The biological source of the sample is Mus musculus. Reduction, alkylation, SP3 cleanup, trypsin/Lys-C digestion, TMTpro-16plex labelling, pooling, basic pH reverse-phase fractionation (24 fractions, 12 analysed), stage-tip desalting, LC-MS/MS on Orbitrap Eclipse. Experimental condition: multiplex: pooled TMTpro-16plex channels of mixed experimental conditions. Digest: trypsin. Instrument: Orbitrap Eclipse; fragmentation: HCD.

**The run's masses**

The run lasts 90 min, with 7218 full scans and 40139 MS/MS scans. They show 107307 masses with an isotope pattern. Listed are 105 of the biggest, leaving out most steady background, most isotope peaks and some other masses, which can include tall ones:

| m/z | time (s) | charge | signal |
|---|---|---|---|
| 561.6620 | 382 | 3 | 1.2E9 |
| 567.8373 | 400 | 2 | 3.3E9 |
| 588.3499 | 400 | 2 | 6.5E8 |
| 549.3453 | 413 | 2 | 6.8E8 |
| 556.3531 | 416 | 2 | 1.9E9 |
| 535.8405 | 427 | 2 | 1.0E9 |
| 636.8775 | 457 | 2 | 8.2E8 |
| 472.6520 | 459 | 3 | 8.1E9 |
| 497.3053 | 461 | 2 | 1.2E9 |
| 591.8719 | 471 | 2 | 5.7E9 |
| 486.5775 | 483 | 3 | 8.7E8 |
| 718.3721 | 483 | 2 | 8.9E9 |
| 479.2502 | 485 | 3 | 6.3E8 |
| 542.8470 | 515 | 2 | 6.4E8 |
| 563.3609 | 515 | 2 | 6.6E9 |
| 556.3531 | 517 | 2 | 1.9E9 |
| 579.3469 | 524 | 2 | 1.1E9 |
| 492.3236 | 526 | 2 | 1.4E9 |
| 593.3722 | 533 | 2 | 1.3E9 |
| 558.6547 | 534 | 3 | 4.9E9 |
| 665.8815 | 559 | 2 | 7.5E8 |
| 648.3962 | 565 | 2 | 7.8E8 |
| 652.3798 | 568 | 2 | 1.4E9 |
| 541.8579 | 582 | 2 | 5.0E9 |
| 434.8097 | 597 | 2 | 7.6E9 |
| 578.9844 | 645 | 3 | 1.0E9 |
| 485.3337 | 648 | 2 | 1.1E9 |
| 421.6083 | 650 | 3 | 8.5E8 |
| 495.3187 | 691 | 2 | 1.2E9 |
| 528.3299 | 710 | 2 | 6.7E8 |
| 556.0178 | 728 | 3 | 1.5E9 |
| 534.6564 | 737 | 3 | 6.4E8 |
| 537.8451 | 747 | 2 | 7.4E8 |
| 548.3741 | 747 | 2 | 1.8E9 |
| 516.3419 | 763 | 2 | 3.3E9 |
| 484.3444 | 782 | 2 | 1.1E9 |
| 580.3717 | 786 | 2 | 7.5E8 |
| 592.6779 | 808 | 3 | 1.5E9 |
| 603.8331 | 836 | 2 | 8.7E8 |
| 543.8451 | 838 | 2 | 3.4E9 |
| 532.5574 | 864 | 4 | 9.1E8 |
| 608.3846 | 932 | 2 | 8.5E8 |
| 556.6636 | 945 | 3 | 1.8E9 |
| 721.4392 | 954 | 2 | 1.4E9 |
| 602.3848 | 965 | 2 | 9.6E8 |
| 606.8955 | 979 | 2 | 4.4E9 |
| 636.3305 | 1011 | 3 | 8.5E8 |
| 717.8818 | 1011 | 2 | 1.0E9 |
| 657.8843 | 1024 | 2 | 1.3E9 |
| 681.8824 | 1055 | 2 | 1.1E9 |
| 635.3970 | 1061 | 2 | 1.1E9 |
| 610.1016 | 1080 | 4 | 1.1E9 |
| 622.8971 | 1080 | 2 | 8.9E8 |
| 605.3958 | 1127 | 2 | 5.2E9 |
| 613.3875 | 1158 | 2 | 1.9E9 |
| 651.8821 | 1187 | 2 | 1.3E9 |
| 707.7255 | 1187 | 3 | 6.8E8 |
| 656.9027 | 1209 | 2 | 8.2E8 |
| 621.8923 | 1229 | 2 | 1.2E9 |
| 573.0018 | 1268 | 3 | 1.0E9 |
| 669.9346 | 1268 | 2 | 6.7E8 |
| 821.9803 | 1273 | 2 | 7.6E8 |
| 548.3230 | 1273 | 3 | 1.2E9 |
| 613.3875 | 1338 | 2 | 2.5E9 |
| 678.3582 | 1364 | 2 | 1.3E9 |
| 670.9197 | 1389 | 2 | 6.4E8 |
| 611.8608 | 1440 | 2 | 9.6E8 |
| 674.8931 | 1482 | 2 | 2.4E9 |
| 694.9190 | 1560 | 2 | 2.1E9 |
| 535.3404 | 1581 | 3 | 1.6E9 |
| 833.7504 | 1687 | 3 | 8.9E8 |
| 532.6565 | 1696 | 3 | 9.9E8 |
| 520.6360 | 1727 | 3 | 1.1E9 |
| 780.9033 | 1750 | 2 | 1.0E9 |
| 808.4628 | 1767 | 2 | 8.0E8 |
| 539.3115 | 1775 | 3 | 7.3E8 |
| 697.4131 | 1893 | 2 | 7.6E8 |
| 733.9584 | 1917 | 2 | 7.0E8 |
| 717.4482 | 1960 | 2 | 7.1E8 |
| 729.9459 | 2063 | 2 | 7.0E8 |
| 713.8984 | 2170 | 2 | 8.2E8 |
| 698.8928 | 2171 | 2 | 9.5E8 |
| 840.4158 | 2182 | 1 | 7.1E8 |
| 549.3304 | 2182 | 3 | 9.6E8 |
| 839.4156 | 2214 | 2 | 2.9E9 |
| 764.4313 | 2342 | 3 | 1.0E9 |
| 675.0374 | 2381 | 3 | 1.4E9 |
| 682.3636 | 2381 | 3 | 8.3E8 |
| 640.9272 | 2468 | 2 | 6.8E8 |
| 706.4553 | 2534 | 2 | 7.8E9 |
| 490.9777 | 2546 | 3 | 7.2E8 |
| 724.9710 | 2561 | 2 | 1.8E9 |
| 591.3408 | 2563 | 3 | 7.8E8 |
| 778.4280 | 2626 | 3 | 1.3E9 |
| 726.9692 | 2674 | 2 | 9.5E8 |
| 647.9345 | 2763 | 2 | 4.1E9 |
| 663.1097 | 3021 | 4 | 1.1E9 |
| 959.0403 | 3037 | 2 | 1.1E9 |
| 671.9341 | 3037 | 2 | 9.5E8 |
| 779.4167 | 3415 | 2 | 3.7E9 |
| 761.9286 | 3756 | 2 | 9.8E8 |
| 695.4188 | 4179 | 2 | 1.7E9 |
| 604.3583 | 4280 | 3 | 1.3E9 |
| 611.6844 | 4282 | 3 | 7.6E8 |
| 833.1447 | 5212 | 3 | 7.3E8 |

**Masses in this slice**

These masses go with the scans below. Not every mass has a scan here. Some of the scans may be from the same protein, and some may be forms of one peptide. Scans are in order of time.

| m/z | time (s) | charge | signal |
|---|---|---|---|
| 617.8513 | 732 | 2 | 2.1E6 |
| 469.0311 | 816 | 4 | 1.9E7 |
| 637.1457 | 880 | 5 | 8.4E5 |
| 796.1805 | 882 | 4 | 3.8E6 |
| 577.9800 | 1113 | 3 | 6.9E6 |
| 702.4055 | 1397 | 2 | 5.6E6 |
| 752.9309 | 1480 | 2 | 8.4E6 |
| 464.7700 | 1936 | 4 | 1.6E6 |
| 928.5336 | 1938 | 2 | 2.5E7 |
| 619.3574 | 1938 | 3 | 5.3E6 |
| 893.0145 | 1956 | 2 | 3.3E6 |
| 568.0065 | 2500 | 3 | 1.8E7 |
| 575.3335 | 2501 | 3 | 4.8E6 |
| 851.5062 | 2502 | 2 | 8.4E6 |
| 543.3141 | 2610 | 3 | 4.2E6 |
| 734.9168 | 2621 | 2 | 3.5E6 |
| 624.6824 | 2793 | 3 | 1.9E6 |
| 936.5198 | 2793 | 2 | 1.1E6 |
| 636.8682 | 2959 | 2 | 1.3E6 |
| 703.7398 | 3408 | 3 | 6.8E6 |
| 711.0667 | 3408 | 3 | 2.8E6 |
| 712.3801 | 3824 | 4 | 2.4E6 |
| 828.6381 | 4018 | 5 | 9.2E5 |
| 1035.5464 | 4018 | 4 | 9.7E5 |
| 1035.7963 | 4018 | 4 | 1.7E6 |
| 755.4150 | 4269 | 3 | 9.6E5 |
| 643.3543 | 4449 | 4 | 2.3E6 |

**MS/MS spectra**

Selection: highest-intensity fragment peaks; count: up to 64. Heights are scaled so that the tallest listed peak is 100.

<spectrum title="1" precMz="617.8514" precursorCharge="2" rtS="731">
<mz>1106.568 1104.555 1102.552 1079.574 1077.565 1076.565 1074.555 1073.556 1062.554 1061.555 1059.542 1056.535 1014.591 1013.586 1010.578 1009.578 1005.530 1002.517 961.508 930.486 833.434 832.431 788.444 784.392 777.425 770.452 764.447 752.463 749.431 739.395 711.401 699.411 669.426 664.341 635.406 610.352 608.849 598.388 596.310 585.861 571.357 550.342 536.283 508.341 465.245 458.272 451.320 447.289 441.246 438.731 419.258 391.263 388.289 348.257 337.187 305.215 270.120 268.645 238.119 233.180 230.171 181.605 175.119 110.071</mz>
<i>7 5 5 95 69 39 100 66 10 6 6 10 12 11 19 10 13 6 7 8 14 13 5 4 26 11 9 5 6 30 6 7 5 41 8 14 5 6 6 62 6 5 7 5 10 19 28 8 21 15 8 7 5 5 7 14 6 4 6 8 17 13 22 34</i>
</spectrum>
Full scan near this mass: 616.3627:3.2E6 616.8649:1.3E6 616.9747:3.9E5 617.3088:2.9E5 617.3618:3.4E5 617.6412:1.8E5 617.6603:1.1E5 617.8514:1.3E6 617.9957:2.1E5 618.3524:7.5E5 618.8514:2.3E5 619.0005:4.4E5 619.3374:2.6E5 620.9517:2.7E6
Peptide call: (tmtpro)-C(cam)AQLPSVR
P(correct): 99%
From: tRNA-dihydrouridine(47) synthase [NAD(P)(+)]-like (Dus3l, Q91XI1)
Explained peaks: 175.119 = y1, 305.215 = cleaved tag, 441.246 = y4-NH3, 458.272 = y4, 465.245 = b1, 536.283 = b2, 571.357 = y5, 608.849 = parent-H2O^2+, 664.341 = b3, 699.411 = y6, 749.431 = a4, 770.452 = y7, 777.425 = b4, 961.508 = b6

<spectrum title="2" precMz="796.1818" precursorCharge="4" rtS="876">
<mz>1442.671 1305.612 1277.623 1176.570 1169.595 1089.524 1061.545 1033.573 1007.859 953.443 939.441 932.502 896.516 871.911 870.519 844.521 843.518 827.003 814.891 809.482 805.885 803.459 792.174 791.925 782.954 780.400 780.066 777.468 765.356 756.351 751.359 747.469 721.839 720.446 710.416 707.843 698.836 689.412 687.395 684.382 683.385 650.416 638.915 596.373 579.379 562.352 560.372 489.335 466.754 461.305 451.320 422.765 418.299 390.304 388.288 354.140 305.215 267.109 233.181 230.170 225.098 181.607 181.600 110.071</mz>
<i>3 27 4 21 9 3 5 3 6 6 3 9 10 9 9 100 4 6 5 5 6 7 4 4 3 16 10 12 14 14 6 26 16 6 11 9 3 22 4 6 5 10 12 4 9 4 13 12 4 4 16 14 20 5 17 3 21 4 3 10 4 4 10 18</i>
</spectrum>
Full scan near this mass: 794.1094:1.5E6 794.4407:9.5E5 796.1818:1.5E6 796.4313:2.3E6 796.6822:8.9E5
Peptide call: (tmtpro)-IAAENEEDEHSVNYK(tmtpro)PPAQK(tmtpro)
P(correct): 99%
From: Rho GDP-dissociation inhibitor 1 (Arhgdia, Q99PT1)
Explained peaks: 110.071 = immonium H, 225.098 = internal-HS, 267.109 = internal-EH, 305.215 = cleaved tag, 354.140 = internal-EHS, 390.304 = a1, 418.299 = b1, 422.765 = y5^2+, 451.320 = y1, 489.335 = b2, 560.372 = b3, 562.352 = y2-NH3, 579.379 = y2, 596.373 = internal-YK(tmtpro), 638.915 = y6^2+, 650.416 = y3, 689.412 = b4, 710.416 = internal-NYK(tmtpro), 720.446 = y7^2+, 721.839 = b10^2+, 747.469 = y4, 756.351 = b11-H2O^2+, 765.356 = b11^2+, 777.468 = y8^2+, 780.066 = b15^3+, 780.400 = b15^3+ isotope, 791.925 = parent-NH3^4+, 792.174 = parent-NH3^4+ isotope, 803.459 = b5, 805.885 = b12-H2O^2+, 809.482 = internal-VNYK(tmtpro), 814.891 = b12^2+, 827.003 = y9^2+, 844.521 = y5, 870.519 = y10^2+, 871.911 = b13^2+, 932.502 = b6, 953.443 = b14^2+, 1061.545 = b7, 1169.595 = b15^2+, 1176.570 = b8, 1277.623 = a9, 1305.612 = b9, 1442.671 = b10

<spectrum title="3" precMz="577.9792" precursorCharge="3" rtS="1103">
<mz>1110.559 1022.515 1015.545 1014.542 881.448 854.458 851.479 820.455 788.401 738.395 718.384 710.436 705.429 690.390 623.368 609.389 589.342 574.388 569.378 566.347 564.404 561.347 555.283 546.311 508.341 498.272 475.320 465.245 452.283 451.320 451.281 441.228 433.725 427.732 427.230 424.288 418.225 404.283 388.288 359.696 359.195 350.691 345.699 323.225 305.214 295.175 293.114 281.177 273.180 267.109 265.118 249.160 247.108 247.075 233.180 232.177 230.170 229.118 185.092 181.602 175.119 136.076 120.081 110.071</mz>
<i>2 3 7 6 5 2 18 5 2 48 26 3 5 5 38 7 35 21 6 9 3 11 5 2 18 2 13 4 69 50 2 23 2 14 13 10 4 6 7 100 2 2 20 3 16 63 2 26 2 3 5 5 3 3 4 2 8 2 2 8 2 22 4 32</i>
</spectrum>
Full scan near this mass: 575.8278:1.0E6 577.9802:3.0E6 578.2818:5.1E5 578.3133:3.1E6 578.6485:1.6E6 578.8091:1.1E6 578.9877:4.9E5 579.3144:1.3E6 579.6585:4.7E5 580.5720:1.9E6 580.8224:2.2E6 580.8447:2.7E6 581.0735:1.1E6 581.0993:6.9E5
Peptide call: (tmtpro)-FHEYLDGDK(tmtpro)
P(correct): 99%
From: tRNA-dihydrouridine(47) synthase [NAD(P)(+)]-like (Dus3l, Q91XI1)
Explained peaks: 110.071 = immonium H, 120.081 = immonium F, 136.076 = immonium Y, 229.118 = internal-LD, 265.118 = internal-EY-CO, 267.109 = internal-HE, 293.114 = internal-EY, 295.175 = b2^2+, 305.214 = cleaved tag, 350.691 = b3-H2O^2+, 359.696 = b3^2+, 424.288 = a1, 441.228 = b4^2+, 451.320 = y1, 452.283 = b1, 555.283 = b6^2+, 561.347 = a2, 566.347 = y2, 589.342 = b2, 623.368 = y3, 690.390 = a3, 718.384 = b3, 738.395 = y4, 851.479 = y5, 881.448 = b4, 1014.542 = y6, 1015.545 = y6 isotope

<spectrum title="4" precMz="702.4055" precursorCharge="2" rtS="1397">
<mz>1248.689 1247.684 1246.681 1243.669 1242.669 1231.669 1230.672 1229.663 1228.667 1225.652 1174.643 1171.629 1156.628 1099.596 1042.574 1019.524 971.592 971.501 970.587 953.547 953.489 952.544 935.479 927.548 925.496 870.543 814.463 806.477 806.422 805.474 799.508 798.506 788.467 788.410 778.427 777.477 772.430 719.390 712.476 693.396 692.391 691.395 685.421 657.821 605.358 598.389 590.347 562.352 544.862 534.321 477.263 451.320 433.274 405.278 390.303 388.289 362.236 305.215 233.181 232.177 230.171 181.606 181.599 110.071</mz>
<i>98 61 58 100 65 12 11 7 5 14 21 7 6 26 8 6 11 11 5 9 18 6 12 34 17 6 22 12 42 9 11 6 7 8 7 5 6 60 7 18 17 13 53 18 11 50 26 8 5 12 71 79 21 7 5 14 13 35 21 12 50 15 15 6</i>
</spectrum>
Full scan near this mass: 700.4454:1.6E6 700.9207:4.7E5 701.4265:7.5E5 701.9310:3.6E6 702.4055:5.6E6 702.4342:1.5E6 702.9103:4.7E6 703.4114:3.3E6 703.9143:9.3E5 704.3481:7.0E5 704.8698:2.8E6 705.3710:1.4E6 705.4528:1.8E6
Peptide call: (tmtpro)-GDLESFK(tmtpro)
P(correct): 99%
From: Rho GDP-dissociation inhibitor 1 (Arhgdia, Q99PT1)
Explained peaks: 305.215 = cleaved tag, 362.236 = b1, 451.320 = y1, 477.263 = b2, 562.352 = a3, 590.347 = b3, 598.389 = y2, 685.421 = y3, 691.395 = a4, 693.396 = parent-H2O^2+, 719.390 = b4, 778.427 = a5, 788.410 = b5-H2O, 806.422 = b5, 814.463 = y4, 925.496 = a6, 927.548 = y5, 935.479 = b6-H2O, 953.489 = b6, 1042.574 = y6

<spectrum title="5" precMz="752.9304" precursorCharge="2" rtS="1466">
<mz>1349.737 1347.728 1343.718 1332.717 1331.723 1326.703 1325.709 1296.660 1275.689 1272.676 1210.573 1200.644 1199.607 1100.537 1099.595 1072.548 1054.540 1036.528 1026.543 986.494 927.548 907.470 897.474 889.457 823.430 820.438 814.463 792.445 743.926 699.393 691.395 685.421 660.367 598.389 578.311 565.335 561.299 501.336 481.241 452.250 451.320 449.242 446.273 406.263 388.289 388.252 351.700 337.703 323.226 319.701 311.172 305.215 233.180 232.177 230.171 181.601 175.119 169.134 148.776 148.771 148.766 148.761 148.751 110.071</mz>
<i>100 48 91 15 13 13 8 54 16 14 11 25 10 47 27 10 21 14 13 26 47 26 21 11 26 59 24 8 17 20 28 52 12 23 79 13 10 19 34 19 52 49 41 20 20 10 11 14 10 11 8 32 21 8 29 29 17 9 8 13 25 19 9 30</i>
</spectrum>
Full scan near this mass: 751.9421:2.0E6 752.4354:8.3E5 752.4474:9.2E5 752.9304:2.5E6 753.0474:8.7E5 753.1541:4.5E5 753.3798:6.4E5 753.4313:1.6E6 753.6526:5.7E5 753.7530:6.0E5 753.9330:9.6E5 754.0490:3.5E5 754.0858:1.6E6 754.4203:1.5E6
Against scan 4, the neutral mass is about 101.05 Da heavier. Shared peaks include scan 4's y1, y2, y3, y4 and y5. Shifted by that mass: scan 4's b2 to 578.311 (b3 here), b3 to 691.395 (b4 here), b4 to 820.438 (b5 here), b5 to 907.470 (b6 here), b6 to 1054.540 (b7 here).
Peptide call: (tmtpro)-TGDLESFK(tmtpro)
P(correct): 99%
From: Rho GDP-dissociation inhibitor 1 (Arhgdia, Q99PT1)
Explained peaks: 305.215 = cleaved tag, 406.263 = b1, 451.320 = y1, 578.311 = b3, 598.389 = y2, 685.421 = y3, 691.395 = b4, 743.926 = parent-H2O^2+, 792.445 = a5, 814.463 = y4, 820.438 = b5, 889.457 = b6-H2O, 907.470 = b6, 927.548 = y5, 1026.543 = a7, 1036.528 = b7-H2O, 1054.540 = b7, 1099.595 = y7

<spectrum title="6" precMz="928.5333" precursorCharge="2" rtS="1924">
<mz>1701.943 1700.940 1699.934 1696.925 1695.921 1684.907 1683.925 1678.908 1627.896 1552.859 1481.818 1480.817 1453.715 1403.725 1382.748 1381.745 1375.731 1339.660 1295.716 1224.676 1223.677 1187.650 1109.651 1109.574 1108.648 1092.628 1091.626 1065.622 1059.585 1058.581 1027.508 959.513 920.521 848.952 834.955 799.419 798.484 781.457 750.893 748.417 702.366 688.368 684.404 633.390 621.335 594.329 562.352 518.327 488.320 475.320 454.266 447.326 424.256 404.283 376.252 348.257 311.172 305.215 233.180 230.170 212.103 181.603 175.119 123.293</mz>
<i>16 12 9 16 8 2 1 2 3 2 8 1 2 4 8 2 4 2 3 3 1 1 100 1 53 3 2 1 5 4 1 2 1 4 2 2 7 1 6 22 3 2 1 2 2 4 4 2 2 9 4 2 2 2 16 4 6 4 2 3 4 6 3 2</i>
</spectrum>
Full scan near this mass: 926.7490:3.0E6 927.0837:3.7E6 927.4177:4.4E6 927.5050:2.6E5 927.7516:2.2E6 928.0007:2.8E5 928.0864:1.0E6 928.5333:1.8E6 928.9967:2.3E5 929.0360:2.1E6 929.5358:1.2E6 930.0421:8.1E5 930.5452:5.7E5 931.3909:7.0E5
Peptide call: (tmtpro)-AVSADPNVPNVIVTR
P(correct): 99%
From: Rho GDP-dissociation inhibitor 1 (Arhgdia, Q99PT1)
Explained peaks: 175.119 = y1, 305.215 = cleaved tag, 311.172 = internal-PNV, 348.257 = a1, 376.252 = b1, 424.256 = internal-PNVI, 447.326 = a2, 475.320 = b2, 488.320 = y4, 562.352 = b3, 621.335 = internal-PNVPNV, 633.390 = b4, 684.404 = y6-NH3, 748.417 = b5, 781.457 = y7-NH3, 798.484 = y7, 959.513 = b7, 1058.581 = b8, 1059.585 = b8 isotope, 1091.626 = y10-NH3, 1092.628 = y10-NH3 isotope, 1108.648 = y10, 1223.677 = y11, 1381.745 = y13, 1480.817 = y14, 1481.818 = b12

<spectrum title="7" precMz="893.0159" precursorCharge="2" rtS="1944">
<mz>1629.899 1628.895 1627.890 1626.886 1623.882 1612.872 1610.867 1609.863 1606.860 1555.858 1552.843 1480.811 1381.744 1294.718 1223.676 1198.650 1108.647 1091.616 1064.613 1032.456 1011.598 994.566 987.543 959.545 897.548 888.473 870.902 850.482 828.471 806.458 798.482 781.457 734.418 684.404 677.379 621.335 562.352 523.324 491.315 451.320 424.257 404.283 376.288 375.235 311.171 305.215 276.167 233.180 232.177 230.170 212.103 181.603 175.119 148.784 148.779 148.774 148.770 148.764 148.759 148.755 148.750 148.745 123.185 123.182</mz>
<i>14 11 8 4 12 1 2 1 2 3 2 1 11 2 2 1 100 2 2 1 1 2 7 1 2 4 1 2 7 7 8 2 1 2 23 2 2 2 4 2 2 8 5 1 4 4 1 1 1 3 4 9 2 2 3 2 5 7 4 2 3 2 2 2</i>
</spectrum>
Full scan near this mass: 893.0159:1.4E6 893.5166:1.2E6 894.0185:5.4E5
Against scan 6, this peptide measures about 71.03 Da lighter. Recurring here: scan 6's y1, y7, y10, y11 and y13. Moved by the same mass: scan 6's b2 to 404.283 (b1 here), b3 to 491.315 (b2 here), b4 to 562.352 (b3 here), b5 to 677.379 (b4 here), b7 to 888.473 (b6 here).
Peptide call: (tmtpro)-VSADPNVPNVIVTR
P(correct): 99%
From: Rho GDP-dissociation inhibitor 1 (Arhgdia, Q99PT1)
Explained peaks: 175.119 = y1, 212.103 = internal-PN, 276.167 = y2, 305.215 = cleaved tag, 311.171 = internal-PNV, 375.235 = y3, 376.288 = a1, 404.283 = b1, 424.257 = internal-PNVI, 491.315 = b2, 523.324 = internal-PNVIV, 562.352 = b3, 621.335 = internal-PNVPNV, 677.379 = b4, 684.404 = y6-NH3, 781.457 = y7-NH3, 798.482 = y7, 888.473 = b6, 897.548 = y8, 959.545 = a7, 987.543 = b7, 994.566 = y9-NH3, 1011.598 = y9, 1091.616 = y10-NH3, 1108.647 = y10, 1223.676 = y11, 1294.718 = y12, 1381.744 = y13

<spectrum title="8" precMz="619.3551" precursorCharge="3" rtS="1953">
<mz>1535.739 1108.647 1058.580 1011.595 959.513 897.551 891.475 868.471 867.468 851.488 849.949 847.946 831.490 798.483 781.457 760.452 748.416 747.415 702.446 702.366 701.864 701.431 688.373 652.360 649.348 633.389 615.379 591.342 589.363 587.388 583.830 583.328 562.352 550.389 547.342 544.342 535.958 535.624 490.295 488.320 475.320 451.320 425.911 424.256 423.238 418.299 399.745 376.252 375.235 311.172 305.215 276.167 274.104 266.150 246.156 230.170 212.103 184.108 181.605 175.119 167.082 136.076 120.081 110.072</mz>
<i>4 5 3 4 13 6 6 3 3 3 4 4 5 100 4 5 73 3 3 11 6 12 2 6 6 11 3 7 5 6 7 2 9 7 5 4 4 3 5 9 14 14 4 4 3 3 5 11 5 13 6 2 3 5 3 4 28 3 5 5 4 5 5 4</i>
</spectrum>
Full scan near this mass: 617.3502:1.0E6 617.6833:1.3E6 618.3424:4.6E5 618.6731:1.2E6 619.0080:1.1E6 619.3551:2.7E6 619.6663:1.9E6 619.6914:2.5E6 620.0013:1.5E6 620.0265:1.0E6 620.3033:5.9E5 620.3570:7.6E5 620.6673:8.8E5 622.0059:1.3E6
Same neutral mass as scan 6, at another charge and at about the same time. The peaks in common include scan 6's b4, b5, b7, b8, y1, y4, y7 and y10.
Peptide call: (tmtpro)-AVSADPNVPNVIVTR
P(correct): 99%
From: Rho GDP-dissociation inhibitor 1 (Arhgdia, Q99PT1)
Explained peaks: 175.119 = y1, 184.108 = internal-PN-CO, 212.103 = internal-PN, 274.104 = internal-SAD, 276.167 = y2, 305.215 = cleaved tag, 311.172 = internal-PNV, 375.235 = y3, 376.252 = b1, 399.745 = y7^2+, 424.256 = internal-PNVI, 475.320 = b2, 488.320 = y4, 544.342 = b3-H2O, 562.352 = b3, 587.388 = y5, 615.379 = b4-H2O, 633.389 = b4, 701.431 = y6, 748.416 = b5, 781.457 = y7-NH3, 798.483 = y7, 897.551 = y8, 959.513 = b7, 1011.595 = y9, 1058.580 = b8, 1108.647 = y10

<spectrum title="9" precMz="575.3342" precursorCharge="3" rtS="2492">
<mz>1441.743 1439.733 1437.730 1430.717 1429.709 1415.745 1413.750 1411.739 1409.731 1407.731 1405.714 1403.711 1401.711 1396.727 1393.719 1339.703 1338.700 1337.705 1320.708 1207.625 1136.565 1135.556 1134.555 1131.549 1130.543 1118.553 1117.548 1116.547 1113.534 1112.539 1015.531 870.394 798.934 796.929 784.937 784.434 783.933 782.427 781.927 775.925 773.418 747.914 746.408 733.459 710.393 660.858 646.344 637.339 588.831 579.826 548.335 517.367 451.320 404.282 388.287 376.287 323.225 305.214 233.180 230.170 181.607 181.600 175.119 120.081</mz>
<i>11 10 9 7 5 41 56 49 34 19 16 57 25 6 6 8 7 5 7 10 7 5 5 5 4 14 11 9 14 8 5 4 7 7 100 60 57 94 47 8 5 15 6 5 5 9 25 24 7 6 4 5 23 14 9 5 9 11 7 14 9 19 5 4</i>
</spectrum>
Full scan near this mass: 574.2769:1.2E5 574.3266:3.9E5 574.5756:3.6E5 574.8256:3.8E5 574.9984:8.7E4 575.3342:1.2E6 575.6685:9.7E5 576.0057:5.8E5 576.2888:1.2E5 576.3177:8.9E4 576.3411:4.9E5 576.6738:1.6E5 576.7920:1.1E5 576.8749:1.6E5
Peptide call: unidentified

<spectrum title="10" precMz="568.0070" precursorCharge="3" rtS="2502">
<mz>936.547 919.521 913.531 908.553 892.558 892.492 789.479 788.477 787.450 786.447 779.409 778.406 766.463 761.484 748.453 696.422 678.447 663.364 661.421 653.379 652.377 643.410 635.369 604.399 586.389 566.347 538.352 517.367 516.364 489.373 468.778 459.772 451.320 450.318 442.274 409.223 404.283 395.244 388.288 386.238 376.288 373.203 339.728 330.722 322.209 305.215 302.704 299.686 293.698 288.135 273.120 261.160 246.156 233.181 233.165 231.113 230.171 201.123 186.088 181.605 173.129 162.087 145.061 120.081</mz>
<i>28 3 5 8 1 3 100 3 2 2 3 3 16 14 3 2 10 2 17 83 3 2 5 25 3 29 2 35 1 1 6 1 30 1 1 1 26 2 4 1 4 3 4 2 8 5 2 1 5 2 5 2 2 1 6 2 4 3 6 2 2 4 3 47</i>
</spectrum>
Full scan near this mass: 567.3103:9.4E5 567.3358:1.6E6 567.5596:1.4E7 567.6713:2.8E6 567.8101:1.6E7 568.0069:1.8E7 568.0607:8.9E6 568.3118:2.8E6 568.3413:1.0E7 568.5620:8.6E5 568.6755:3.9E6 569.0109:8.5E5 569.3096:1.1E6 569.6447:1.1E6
Peptide call: (tmtpro)-VISGQFLSDK(tmtpro)
P(correct): 99%
From: 1-phosphatidylinositol 4,5-bisphosphate phosphodiesterase beta-3 (Plcb3, P51432)
Explained peaks: 120.081 = immonium F, 145.061 = internal-SG, 173.129 = internal-IS-CO, 186.088 = internal-GQ, 201.123 = internal-IS, 233.165 = internal-FL-CO, 261.160 = internal-FL, 273.120 = internal-SGQ, 305.215 = cleaved tag, 376.288 = a1, 404.283 = b1, 451.320 = y1, 489.373 = a2, 517.367 = b2, 566.347 = y2, 586.389 = b3-H2O, 604.399 = b3, 635.369 = y3-H2O, 643.410 = b4-H2O, 653.379 = y3, 661.421 = b4, 748.453 = y4-H2O, 761.484 = a5, 766.463 = y4, 789.479 = b5, 908.553 = a6, 913.531 = y5, 919.521 = b6-NH3, 936.547 = b6

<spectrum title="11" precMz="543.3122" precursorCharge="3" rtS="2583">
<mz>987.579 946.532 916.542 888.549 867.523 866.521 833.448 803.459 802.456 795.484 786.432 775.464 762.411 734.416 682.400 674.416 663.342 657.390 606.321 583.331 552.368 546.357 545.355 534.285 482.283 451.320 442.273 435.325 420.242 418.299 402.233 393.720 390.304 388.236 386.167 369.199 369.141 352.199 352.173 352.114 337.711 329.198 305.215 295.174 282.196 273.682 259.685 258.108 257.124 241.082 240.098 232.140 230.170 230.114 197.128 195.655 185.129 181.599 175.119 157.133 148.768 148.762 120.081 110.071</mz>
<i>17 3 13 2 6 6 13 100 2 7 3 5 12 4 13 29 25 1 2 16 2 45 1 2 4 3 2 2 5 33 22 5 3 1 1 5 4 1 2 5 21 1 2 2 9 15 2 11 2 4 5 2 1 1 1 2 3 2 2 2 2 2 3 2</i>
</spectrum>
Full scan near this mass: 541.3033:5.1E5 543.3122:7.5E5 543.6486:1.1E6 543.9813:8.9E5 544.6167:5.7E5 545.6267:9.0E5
Peptide call: (tmtpro)-DWGVALVTLHGR
P(correct): 99%
From: tRNA-dihydrouridine(47) synthase [NAD(P)(+)]-like (Dus3l, Q91XI1)
Explained peaks: 110.071 = immonium H, 175.119 = y1, 232.140 = y2, 305.215 = cleaved tag, 352.173 = y3-NH3, 352.199 = internal-TLH, 369.199 = y3, 420.242 = b1, 482.283 = y4, 583.331 = y5, 606.321 = b2, 663.342 = b3, 682.400 = y6, 734.416 = a4, 762.411 = b4, 795.484 = y7, 833.448 = b5, 866.521 = y8, 867.523 = y8 isotope, 946.532 = b6

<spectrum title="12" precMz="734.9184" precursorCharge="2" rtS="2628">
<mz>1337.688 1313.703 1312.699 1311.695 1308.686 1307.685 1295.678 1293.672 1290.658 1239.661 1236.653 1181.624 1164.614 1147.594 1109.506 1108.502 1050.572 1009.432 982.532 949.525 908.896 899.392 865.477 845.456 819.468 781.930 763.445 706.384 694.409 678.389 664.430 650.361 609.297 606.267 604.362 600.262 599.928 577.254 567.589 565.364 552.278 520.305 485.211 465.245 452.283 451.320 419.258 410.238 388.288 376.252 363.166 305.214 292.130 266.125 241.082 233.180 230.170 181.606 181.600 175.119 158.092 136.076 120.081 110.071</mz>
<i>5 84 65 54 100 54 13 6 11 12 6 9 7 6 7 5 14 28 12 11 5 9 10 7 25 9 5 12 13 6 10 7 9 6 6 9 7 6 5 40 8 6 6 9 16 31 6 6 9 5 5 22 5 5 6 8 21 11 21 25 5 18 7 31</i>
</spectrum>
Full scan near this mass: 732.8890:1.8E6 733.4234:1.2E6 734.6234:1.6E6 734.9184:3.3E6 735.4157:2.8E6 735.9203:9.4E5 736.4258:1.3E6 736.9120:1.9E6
Peptide call: (tmtpro)-NTWLYQALR
P(correct): 99%
From: C-terminal-binding protein 2 (Ctbp2, P56546)
Explained peaks: 136.076 = immonium Y, 158.092 = y1-NH3, 175.119 = y1, 305.214 = cleaved tag, 419.258 = b1, 520.305 = b2, 650.361 = y5, 678.389 = a3, 706.384 = b3, 763.445 = y6, 819.468 = b4, 949.525 = y7, 982.532 = b5, 1050.572 = y8, 1181.624 = b7

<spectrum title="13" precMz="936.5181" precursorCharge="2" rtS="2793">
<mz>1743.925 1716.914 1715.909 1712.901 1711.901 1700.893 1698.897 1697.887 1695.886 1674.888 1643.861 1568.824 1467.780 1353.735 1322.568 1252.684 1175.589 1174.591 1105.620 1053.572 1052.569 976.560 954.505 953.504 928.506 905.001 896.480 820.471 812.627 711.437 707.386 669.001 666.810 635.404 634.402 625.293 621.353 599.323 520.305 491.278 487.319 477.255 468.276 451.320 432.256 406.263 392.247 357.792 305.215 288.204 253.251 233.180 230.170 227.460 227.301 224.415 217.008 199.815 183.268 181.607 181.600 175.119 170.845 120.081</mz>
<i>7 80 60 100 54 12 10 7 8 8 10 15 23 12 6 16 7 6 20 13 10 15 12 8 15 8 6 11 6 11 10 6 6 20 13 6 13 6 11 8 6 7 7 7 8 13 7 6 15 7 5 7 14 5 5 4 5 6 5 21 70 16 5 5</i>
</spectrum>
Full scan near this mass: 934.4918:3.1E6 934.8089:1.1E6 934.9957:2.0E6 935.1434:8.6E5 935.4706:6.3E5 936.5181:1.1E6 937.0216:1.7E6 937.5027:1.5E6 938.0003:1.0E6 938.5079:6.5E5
Peptide call: (tmtpro)-TNTFQGVIFQGSIR
P(correct): 99%
From: Uncharacterized protein KIAA0930 homolog (Q3UE31)
Explained peaks: 120.081 = immonium F, 175.119 = y1, 288.204 = y2, 305.215 = cleaved tag, 406.263 = b1, 432.256 = y4, 520.305 = b2, 621.353 = b3, 707.386 = y6, 820.471 = y7, 896.480 = b5, 953.504 = b6, 976.560 = y9, 1052.569 = b7, 1053.572 = b7 isotope

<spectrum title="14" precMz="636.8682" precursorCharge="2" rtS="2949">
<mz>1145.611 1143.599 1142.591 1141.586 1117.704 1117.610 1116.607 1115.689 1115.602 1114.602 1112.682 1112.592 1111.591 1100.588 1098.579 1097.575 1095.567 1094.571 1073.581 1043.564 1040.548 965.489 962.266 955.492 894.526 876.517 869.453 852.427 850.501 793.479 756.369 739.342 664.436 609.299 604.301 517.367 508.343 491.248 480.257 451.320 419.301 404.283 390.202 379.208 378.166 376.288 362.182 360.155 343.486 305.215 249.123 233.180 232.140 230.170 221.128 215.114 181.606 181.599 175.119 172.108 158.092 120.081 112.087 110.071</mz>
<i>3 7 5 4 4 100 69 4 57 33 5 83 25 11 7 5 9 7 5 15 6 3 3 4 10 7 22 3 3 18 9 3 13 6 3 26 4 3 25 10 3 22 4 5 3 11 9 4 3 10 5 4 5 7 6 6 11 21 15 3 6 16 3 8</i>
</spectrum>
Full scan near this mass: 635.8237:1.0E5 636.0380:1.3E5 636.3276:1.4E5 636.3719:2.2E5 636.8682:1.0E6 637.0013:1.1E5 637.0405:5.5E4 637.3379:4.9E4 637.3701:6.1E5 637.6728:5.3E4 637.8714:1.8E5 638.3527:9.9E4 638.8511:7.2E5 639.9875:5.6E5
Peptide call: (tmtpro)-VLFETFGR
P(correct): 99%
From: tRNA-dihydrouridine(47) synthase [NAD(P)(+)]-like (Dus3l, Q91XI1)
Explained peaks: 112.087 = immonium R-NH3, 120.081 = immonium F, 158.092 = y1-NH3, 175.119 = y1, 215.114 = y2-NH3, 232.140 = y2, 305.215 = cleaved tag, 360.155 = internal-FET-H2O, 362.182 = y3-NH3, 376.288 = a1, 378.166 = internal-FET, 379.208 = y3, 390.202 = internal-LFE, 404.283 = b1, 480.257 = y4, 491.248 = internal-LFET, 517.367 = b2, 609.299 = y5, 664.436 = b3, 739.342 = y6-NH3, 756.369 = y6, 793.479 = b4, 852.427 = y7-NH3, 869.453 = y7, 876.517 = b5-H2O, 894.526 = b5

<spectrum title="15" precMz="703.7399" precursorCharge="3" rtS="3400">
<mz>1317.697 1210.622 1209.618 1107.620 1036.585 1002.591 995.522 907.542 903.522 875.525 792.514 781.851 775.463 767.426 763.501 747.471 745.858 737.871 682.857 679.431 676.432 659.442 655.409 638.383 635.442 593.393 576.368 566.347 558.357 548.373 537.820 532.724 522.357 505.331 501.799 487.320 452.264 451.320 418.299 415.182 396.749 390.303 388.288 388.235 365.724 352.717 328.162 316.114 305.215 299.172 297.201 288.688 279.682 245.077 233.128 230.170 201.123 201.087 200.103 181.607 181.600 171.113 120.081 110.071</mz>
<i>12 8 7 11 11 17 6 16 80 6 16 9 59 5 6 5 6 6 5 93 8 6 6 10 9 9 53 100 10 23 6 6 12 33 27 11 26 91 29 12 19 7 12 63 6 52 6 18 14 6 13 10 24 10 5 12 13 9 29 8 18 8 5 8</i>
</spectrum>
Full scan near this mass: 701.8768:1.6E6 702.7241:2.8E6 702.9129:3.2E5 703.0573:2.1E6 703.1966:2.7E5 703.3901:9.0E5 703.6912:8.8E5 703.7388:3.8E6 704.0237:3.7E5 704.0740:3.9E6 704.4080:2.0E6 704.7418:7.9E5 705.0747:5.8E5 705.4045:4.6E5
Peptide call: (tmtpro)-LSAQAQVAEDILDK(tmtpro)
P(correct): 99%
From: GTPase-activating protein and VPS9 domain-containing protein 1 (Gapvd1, Q6PAR5)
Explained peaks: 171.113 = internal-VA, 200.103 = internal-AQ, 201.087 = internal-AE, 245.077 = internal-ED, 299.172 = internal-AQV, 305.215 = cleaved tag, 316.114 = internal-AED, 328.162 = internal-QAQ, 390.303 = a1, 415.182 = internal-VAED, 418.299 = b1, 451.320 = y1, 487.320 = b2-H2O, 505.331 = b2, 548.373 = a3, 558.357 = b3-H2O, 566.347 = y2, 576.368 = b3, 679.431 = y3, 747.471 = a5, 767.426 = y11^2+, 775.463 = b5, 792.514 = y4, 875.525 = a6, 903.522 = b6, 907.542 = y5, 1002.591 = b7, 1036.585 = y6, 1107.620 = y7, 1317.697 = b10

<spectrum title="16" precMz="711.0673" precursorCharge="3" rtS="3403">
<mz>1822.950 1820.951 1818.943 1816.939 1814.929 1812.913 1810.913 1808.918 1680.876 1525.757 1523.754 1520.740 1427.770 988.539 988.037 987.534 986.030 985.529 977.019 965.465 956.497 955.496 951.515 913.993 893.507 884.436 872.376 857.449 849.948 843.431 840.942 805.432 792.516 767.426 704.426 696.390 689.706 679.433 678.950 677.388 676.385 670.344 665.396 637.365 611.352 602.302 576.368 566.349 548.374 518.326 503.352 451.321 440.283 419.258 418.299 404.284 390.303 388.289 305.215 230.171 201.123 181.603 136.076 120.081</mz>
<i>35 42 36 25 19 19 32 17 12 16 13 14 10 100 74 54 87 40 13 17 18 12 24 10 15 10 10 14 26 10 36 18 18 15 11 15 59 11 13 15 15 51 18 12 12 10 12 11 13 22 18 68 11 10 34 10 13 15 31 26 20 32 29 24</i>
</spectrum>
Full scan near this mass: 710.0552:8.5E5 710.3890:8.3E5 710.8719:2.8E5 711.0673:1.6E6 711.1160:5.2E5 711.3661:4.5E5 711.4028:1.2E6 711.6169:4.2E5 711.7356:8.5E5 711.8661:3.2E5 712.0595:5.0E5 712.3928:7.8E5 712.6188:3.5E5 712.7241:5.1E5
Relative to scan 15, the neutral mass is about 21.98 Da heavier. Recurring here: scan 15's b1, b3, y1, y2, y3 and y4.
Peptide call: (tmtpro)-LSAQAQVAEDILDK(tmtpro) with a sodium ion in place of a proton (+21.982 Da); the site is not settled
P(correct): 90%
From: GTPase-activating protein and VPS9 domain-containing protein 1 (Gapvd1, Q6PAR5)
Explained peaks: 305.215 = cleaved tag, 390.303 = a1, 418.299 = b1, 451.321 = y1, 548.374 = a3, 566.349 = y2, 576.368 = b3, 679.433 = y3, 704.426 = b4, 792.516 = y4, 857.449 = y13^2+, 1427.770 = y10, 1680.876 = b13

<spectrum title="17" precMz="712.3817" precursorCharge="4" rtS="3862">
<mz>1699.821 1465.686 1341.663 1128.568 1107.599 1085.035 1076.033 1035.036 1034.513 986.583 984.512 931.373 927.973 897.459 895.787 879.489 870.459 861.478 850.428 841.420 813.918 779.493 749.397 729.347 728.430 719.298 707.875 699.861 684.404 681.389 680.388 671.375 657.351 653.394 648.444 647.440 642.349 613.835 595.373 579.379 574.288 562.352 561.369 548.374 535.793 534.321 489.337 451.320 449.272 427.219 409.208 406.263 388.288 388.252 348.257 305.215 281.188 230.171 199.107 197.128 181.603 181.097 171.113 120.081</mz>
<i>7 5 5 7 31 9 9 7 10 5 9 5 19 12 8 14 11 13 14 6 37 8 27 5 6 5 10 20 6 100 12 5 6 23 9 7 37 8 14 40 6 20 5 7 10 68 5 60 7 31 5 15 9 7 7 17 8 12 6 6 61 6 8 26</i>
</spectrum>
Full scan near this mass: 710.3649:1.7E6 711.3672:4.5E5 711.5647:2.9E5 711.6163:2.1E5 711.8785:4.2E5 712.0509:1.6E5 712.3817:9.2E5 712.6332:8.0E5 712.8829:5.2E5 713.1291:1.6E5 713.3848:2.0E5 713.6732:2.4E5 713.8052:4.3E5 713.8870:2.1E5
Peptide call: (tmtpro)-TQFPTLDIEVDGGVGPDTVQK(tmtpro) with a sodium ion in place of a proton (+21.982 Da) (unlocalised)
P(correct): 90%
From: Ribulose-phosphate 3-epimerase (Rpe, Q8VEE0)
Explained peaks: 120.081 = immonium F, 171.113 = internal-PT-CO, 181.097 = internal-PT-H2O, 199.107 = internal-PT, 305.215 = cleaved tag, 406.263 = b1, 427.219 = internal-PTLD, 451.320 = y1, 534.321 = b2, 535.793 = y7^2+, 561.369 = y2-H2O, 562.352 = y2-NH3, 579.379 = y2, 613.835 = y9^2+, 642.349 = y10^2+, 653.394 = a3, 681.389 = b3, 699.861 = y11^2+, 707.875 = parent-H2O^4+, 749.397 = y12^2+, 779.493 = y4, 813.918 = y13^2+, 861.478 = b5-H2O, 870.459 = y14^2+, 879.489 = b5, 927.973 = y15^2+, 984.512 = y16^2+, 1035.036 = y17^2+, 1107.599 = b7

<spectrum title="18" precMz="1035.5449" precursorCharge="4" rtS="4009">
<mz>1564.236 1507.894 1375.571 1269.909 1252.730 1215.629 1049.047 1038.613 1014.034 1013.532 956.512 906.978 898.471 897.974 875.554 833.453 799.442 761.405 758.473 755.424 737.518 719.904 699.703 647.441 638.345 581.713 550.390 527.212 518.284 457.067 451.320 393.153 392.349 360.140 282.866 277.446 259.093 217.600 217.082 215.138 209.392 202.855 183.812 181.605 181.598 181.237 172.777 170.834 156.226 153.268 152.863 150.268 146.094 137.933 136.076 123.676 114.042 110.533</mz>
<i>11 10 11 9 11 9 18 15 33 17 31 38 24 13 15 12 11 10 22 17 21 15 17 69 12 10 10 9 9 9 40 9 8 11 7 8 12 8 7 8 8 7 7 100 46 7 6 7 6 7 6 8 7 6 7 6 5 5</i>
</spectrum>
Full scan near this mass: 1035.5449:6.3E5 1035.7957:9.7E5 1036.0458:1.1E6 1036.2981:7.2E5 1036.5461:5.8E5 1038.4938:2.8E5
Peptide call: (tmtpro)-K(tmtpro)PTTDEGTASSEVNATEEMSTLVNYVEPVK(tmtpro)
P(correct): 90%
From: 1-phosphatidylinositol 4,5-bisphosphate phosphodiesterase beta-3 (Plcb3, P51432)
Explained peaks: 136.076 = immonium Y, 215.138 = internal-TL, 217.082 = internal-TD, 259.093 = internal-EE, 360.140 = internal-TEE, 451.320 = y1, 550.390 = y2, 647.441 = y3, 719.904 = b8^2+, 737.518 = b1, 755.424 = b9^2+, 758.473 = y4-H2O, 833.453 = b11-H2O^2+, 875.554 = y5, 897.974 = b12-H2O^2+, 898.471 = b12-NH3^2+, 906.978 = b12^2+, 956.512 = b13^2+, 1013.532 = b14^2+, 1014.034 = b14^2+ isotope, 1038.613 = y6, 1049.047 = b15^2+

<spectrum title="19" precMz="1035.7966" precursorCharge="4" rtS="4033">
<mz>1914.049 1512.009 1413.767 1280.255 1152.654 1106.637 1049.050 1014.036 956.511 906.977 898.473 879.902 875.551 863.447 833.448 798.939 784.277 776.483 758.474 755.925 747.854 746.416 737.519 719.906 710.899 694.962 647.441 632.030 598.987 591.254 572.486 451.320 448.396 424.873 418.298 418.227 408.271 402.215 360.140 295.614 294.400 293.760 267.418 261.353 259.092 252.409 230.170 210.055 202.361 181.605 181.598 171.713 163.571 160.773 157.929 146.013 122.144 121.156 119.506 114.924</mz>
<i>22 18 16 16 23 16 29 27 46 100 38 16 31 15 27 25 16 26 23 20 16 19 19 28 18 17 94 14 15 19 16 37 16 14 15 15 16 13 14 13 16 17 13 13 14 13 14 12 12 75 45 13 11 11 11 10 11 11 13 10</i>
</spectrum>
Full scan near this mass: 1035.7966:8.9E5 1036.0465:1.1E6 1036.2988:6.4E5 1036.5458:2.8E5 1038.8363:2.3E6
Peptide call: (tmtpro)-K(tmtpro)PTTDEGTASSEVNATEEMSTLVNYVEPVK(tmtpro) picked at isotope +1
P(correct): 90%
From: 1-phosphatidylinositol 4,5-bisphosphate phosphodiesterase beta-3 (Plcb3, P51432)
Explained peaks: 259.092 = internal-EE, 360.140 = internal-TEE, 451.320 = y1, 647.441 = y3, 710.899 = b8-H2O^2+, 719.906 = b8^2+, 737.519 = b1, 746.416 = b9-H2O^2+, 758.474 = y4-H2O, 776.483 = y4, 798.939 = b10^2+, 833.448 = b11-H2O^2+, 875.551 = y5, 906.977 = b12^2+, 956.511 = b13^2+, 1049.050 = b15^2+, 1152.654 = y7

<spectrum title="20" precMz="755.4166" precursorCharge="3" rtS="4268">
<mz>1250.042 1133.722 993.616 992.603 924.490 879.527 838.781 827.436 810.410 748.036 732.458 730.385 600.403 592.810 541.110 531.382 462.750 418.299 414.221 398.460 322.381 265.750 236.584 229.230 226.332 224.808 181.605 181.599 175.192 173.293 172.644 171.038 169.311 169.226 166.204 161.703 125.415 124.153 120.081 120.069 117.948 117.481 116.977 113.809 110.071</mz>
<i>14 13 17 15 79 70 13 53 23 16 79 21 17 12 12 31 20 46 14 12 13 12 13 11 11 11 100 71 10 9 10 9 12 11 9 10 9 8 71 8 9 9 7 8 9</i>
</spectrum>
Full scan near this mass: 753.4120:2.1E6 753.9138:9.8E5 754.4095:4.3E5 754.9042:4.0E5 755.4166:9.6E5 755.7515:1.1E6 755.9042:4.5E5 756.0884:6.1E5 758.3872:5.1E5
Peptide call: (tmtpro)-LISNFLFSNPPPAQTSAR
P(correct): 90%
From: UBX domain-containing protein 4 (Ubxn4, A0A0R4J078)
Explained peaks: 120.081 = immonium F, 414.221 = y8^2+, 418.299 = b1, 462.750 = y9^2+, 531.382 = b2, 600.403 = b3-H2O, 730.385 = y7, 732.458 = b4, 810.410 = y8-NH3, 827.436 = y8, 879.527 = b5, 924.490 = y9, 992.603 = b6

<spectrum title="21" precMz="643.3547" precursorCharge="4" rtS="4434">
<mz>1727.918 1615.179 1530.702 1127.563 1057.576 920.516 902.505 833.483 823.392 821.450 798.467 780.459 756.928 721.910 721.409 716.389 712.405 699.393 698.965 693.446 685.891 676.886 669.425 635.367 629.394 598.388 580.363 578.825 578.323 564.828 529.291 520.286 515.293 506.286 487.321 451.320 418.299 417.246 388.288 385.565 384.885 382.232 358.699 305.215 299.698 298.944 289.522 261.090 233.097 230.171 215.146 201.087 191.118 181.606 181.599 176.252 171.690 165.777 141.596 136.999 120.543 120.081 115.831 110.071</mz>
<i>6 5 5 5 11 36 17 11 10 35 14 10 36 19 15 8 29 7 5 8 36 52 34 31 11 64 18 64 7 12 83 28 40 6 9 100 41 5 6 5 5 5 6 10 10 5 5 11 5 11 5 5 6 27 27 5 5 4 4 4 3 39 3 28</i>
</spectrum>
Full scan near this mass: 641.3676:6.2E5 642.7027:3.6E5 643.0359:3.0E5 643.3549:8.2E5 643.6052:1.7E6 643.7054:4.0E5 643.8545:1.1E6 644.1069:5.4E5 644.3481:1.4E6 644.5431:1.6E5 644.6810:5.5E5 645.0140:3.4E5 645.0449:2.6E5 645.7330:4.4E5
Peptide call: (tmtpro)-LPNFGSHVLTAAEMEAFK(tmtpro)
P(correct): 99%
From: GTPase-activating protein and VPS9 domain-containing protein 1 (Gapvd1, Q6PAR5)
Explained peaks: 110.071 = immonium H, 120.081 = immonium F, 201.087 = internal-AE, 233.097 = internal-EM-CO, 261.090 = internal-EM, 299.698 = y2^2+, 305.215 = cleaved tag, 418.299 = b1, 451.320 = y1, 520.286 = b7-H2O^2+, 529.291 = b7^2+, 578.825 = b8^2+, 598.388 = y2, 629.394 = b3, 635.367 = b9^2+, 669.425 = y3, 676.886 = b10-H2O^2+, 685.891 = b10^2+, 712.405 = b11-H2O^2+, 721.409 = b11^2+, 721.910 = b11^2+ isotope, 756.928 = b12^2+, 780.459 = y4-H2O, 798.467 = y4, 821.450 = b13^2+, 833.483 = b5, 902.505 = b6-H2O, 920.516 = b6, 1057.576 = b7

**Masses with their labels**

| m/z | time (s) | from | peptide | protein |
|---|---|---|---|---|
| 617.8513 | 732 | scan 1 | (tmtpro)-C(cam)AQLPSVR | Dus3l |
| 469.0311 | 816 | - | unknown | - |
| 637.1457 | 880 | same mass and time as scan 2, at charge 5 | (tmtpro)-IAAENEEDEHSVNYK(tmtpro)PPAQK(tmtpro) | Arhgdia |
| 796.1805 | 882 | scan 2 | (tmtpro)-IAAENEEDEHSVNYK(tmtpro)PPAQK(tmtpro) | Arhgdia |
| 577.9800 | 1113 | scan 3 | (tmtpro)-FHEYLDGDK(tmtpro) | Dus3l |
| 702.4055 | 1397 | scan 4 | (tmtpro)-GDLESFK(tmtpro) | Arhgdia |
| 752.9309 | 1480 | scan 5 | (tmtpro)-TGDLESFK(tmtpro) | Arhgdia |
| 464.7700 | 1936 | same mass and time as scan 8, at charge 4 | (tmtpro)-AVSADPNVPNVIVTR | Arhgdia |
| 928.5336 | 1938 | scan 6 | (tmtpro)-AVSADPNVPNVIVTR | Arhgdia |
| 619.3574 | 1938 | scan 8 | (tmtpro)-AVSADPNVPNVIVTR | Arhgdia |
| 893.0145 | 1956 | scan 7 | (tmtpro)-VSADPNVPNVIVTR | Arhgdia |
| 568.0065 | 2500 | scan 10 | (tmtpro)-VISGQFLSDK(tmtpro) | Plcb3 |
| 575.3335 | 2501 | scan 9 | unknown | - |
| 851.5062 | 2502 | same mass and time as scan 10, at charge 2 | (tmtpro)-VISGQFLSDK(tmtpro) | Plcb3 |
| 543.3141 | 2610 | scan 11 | (tmtpro)-DWGVALVTLHGR | Dus3l |
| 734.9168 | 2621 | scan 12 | (tmtpro)-NTWLYQALR | Ctbp2 |
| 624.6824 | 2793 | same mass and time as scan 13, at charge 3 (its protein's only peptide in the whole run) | (tmtpro)-TNTFQGVIFQGSIR | Uncharacterized protein KIAA0930 homolog (Q3UE31) (rests on one peptide) |
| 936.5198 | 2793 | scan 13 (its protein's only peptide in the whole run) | (tmtpro)-TNTFQGVIFQGSIR | Uncharacterized protein KIAA0930 homolog (Q3UE31) (rests on one peptide) |
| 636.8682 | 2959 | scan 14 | (tmtpro)-VLFETFGR | Dus3l |
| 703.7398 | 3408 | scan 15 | (tmtpro)-LSAQAQVAEDILDK(tmtpro) | Gapvd1 |
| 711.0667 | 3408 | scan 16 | (tmtpro)-LSAQAQVAEDILDK(tmtpro) plus a sodium ion in place of a proton (+21.982 Da), site not determined | Gapvd1 |
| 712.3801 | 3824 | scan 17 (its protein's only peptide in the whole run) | (tmtpro)-TQFPTLDIEVDGGVGPDTVQK(tmtpro) with a sodium ion in place of a proton (+21.982 Da); the site is not settled | Rpe (rests on one peptide) |
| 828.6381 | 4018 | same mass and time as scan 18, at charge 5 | (tmtpro)-K(tmtpro)PTTDEGTASSEVNATEEMSTLVNYVEPVK(tmtpro) | Plcb3 |
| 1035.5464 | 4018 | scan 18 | (tmtpro)-K(tmtpro)PTTDEGTASSEVNATEEMSTLVNYVEPVK(tmtpro) | Plcb3 |
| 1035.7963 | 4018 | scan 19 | (tmtpro)-K(tmtpro)PTTDEGTASSEVNATEEMSTLVNYVEPVK(tmtpro) picked at isotope +1 | Plcb3 |
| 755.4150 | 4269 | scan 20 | (tmtpro)-LISNFLFSNPPPAQTSAR | Ubxn4 |
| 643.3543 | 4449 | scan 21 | (tmtpro)-LPNFGSHVLTAAEMEAFK(tmtpro) | Gapvd1 |

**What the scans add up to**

- Scans 1, 3, 11 and 14: 4 peptides of tRNA-dihydrouridine(47) synthase [NAD(P)(+)]-like (Dus3l, Q91XI1). These scans cover residues 37-45, 152-159, 189-196 and 443-454 of its 637 residues.
- Scans 2, 4, 5, 6, 7 and 8: 5 peptides of Rho GDP-dissociation inhibitor 1 (Arhgdia, Q99PT1). These scans cover residues 14-33, 60-74 and 91-98 of its 204 residues.
- Scans 10, 18 and 19: 2 peptides of 1-phosphatidylinositol 4,5-bisphosphate phosphodiesterase beta-3 (Plcb3, P51432). These scans cover residues 573-602 and 733-742 of its 1234 residues.
- Scans 15, 16 and 21: 2 peptides of GTPase-activating protein and VPS9 domain-containing protein 1 (Gapvd1, Q6PAR5). These scans cover residues 871-888 and 1020-1033 of its 1458 residues.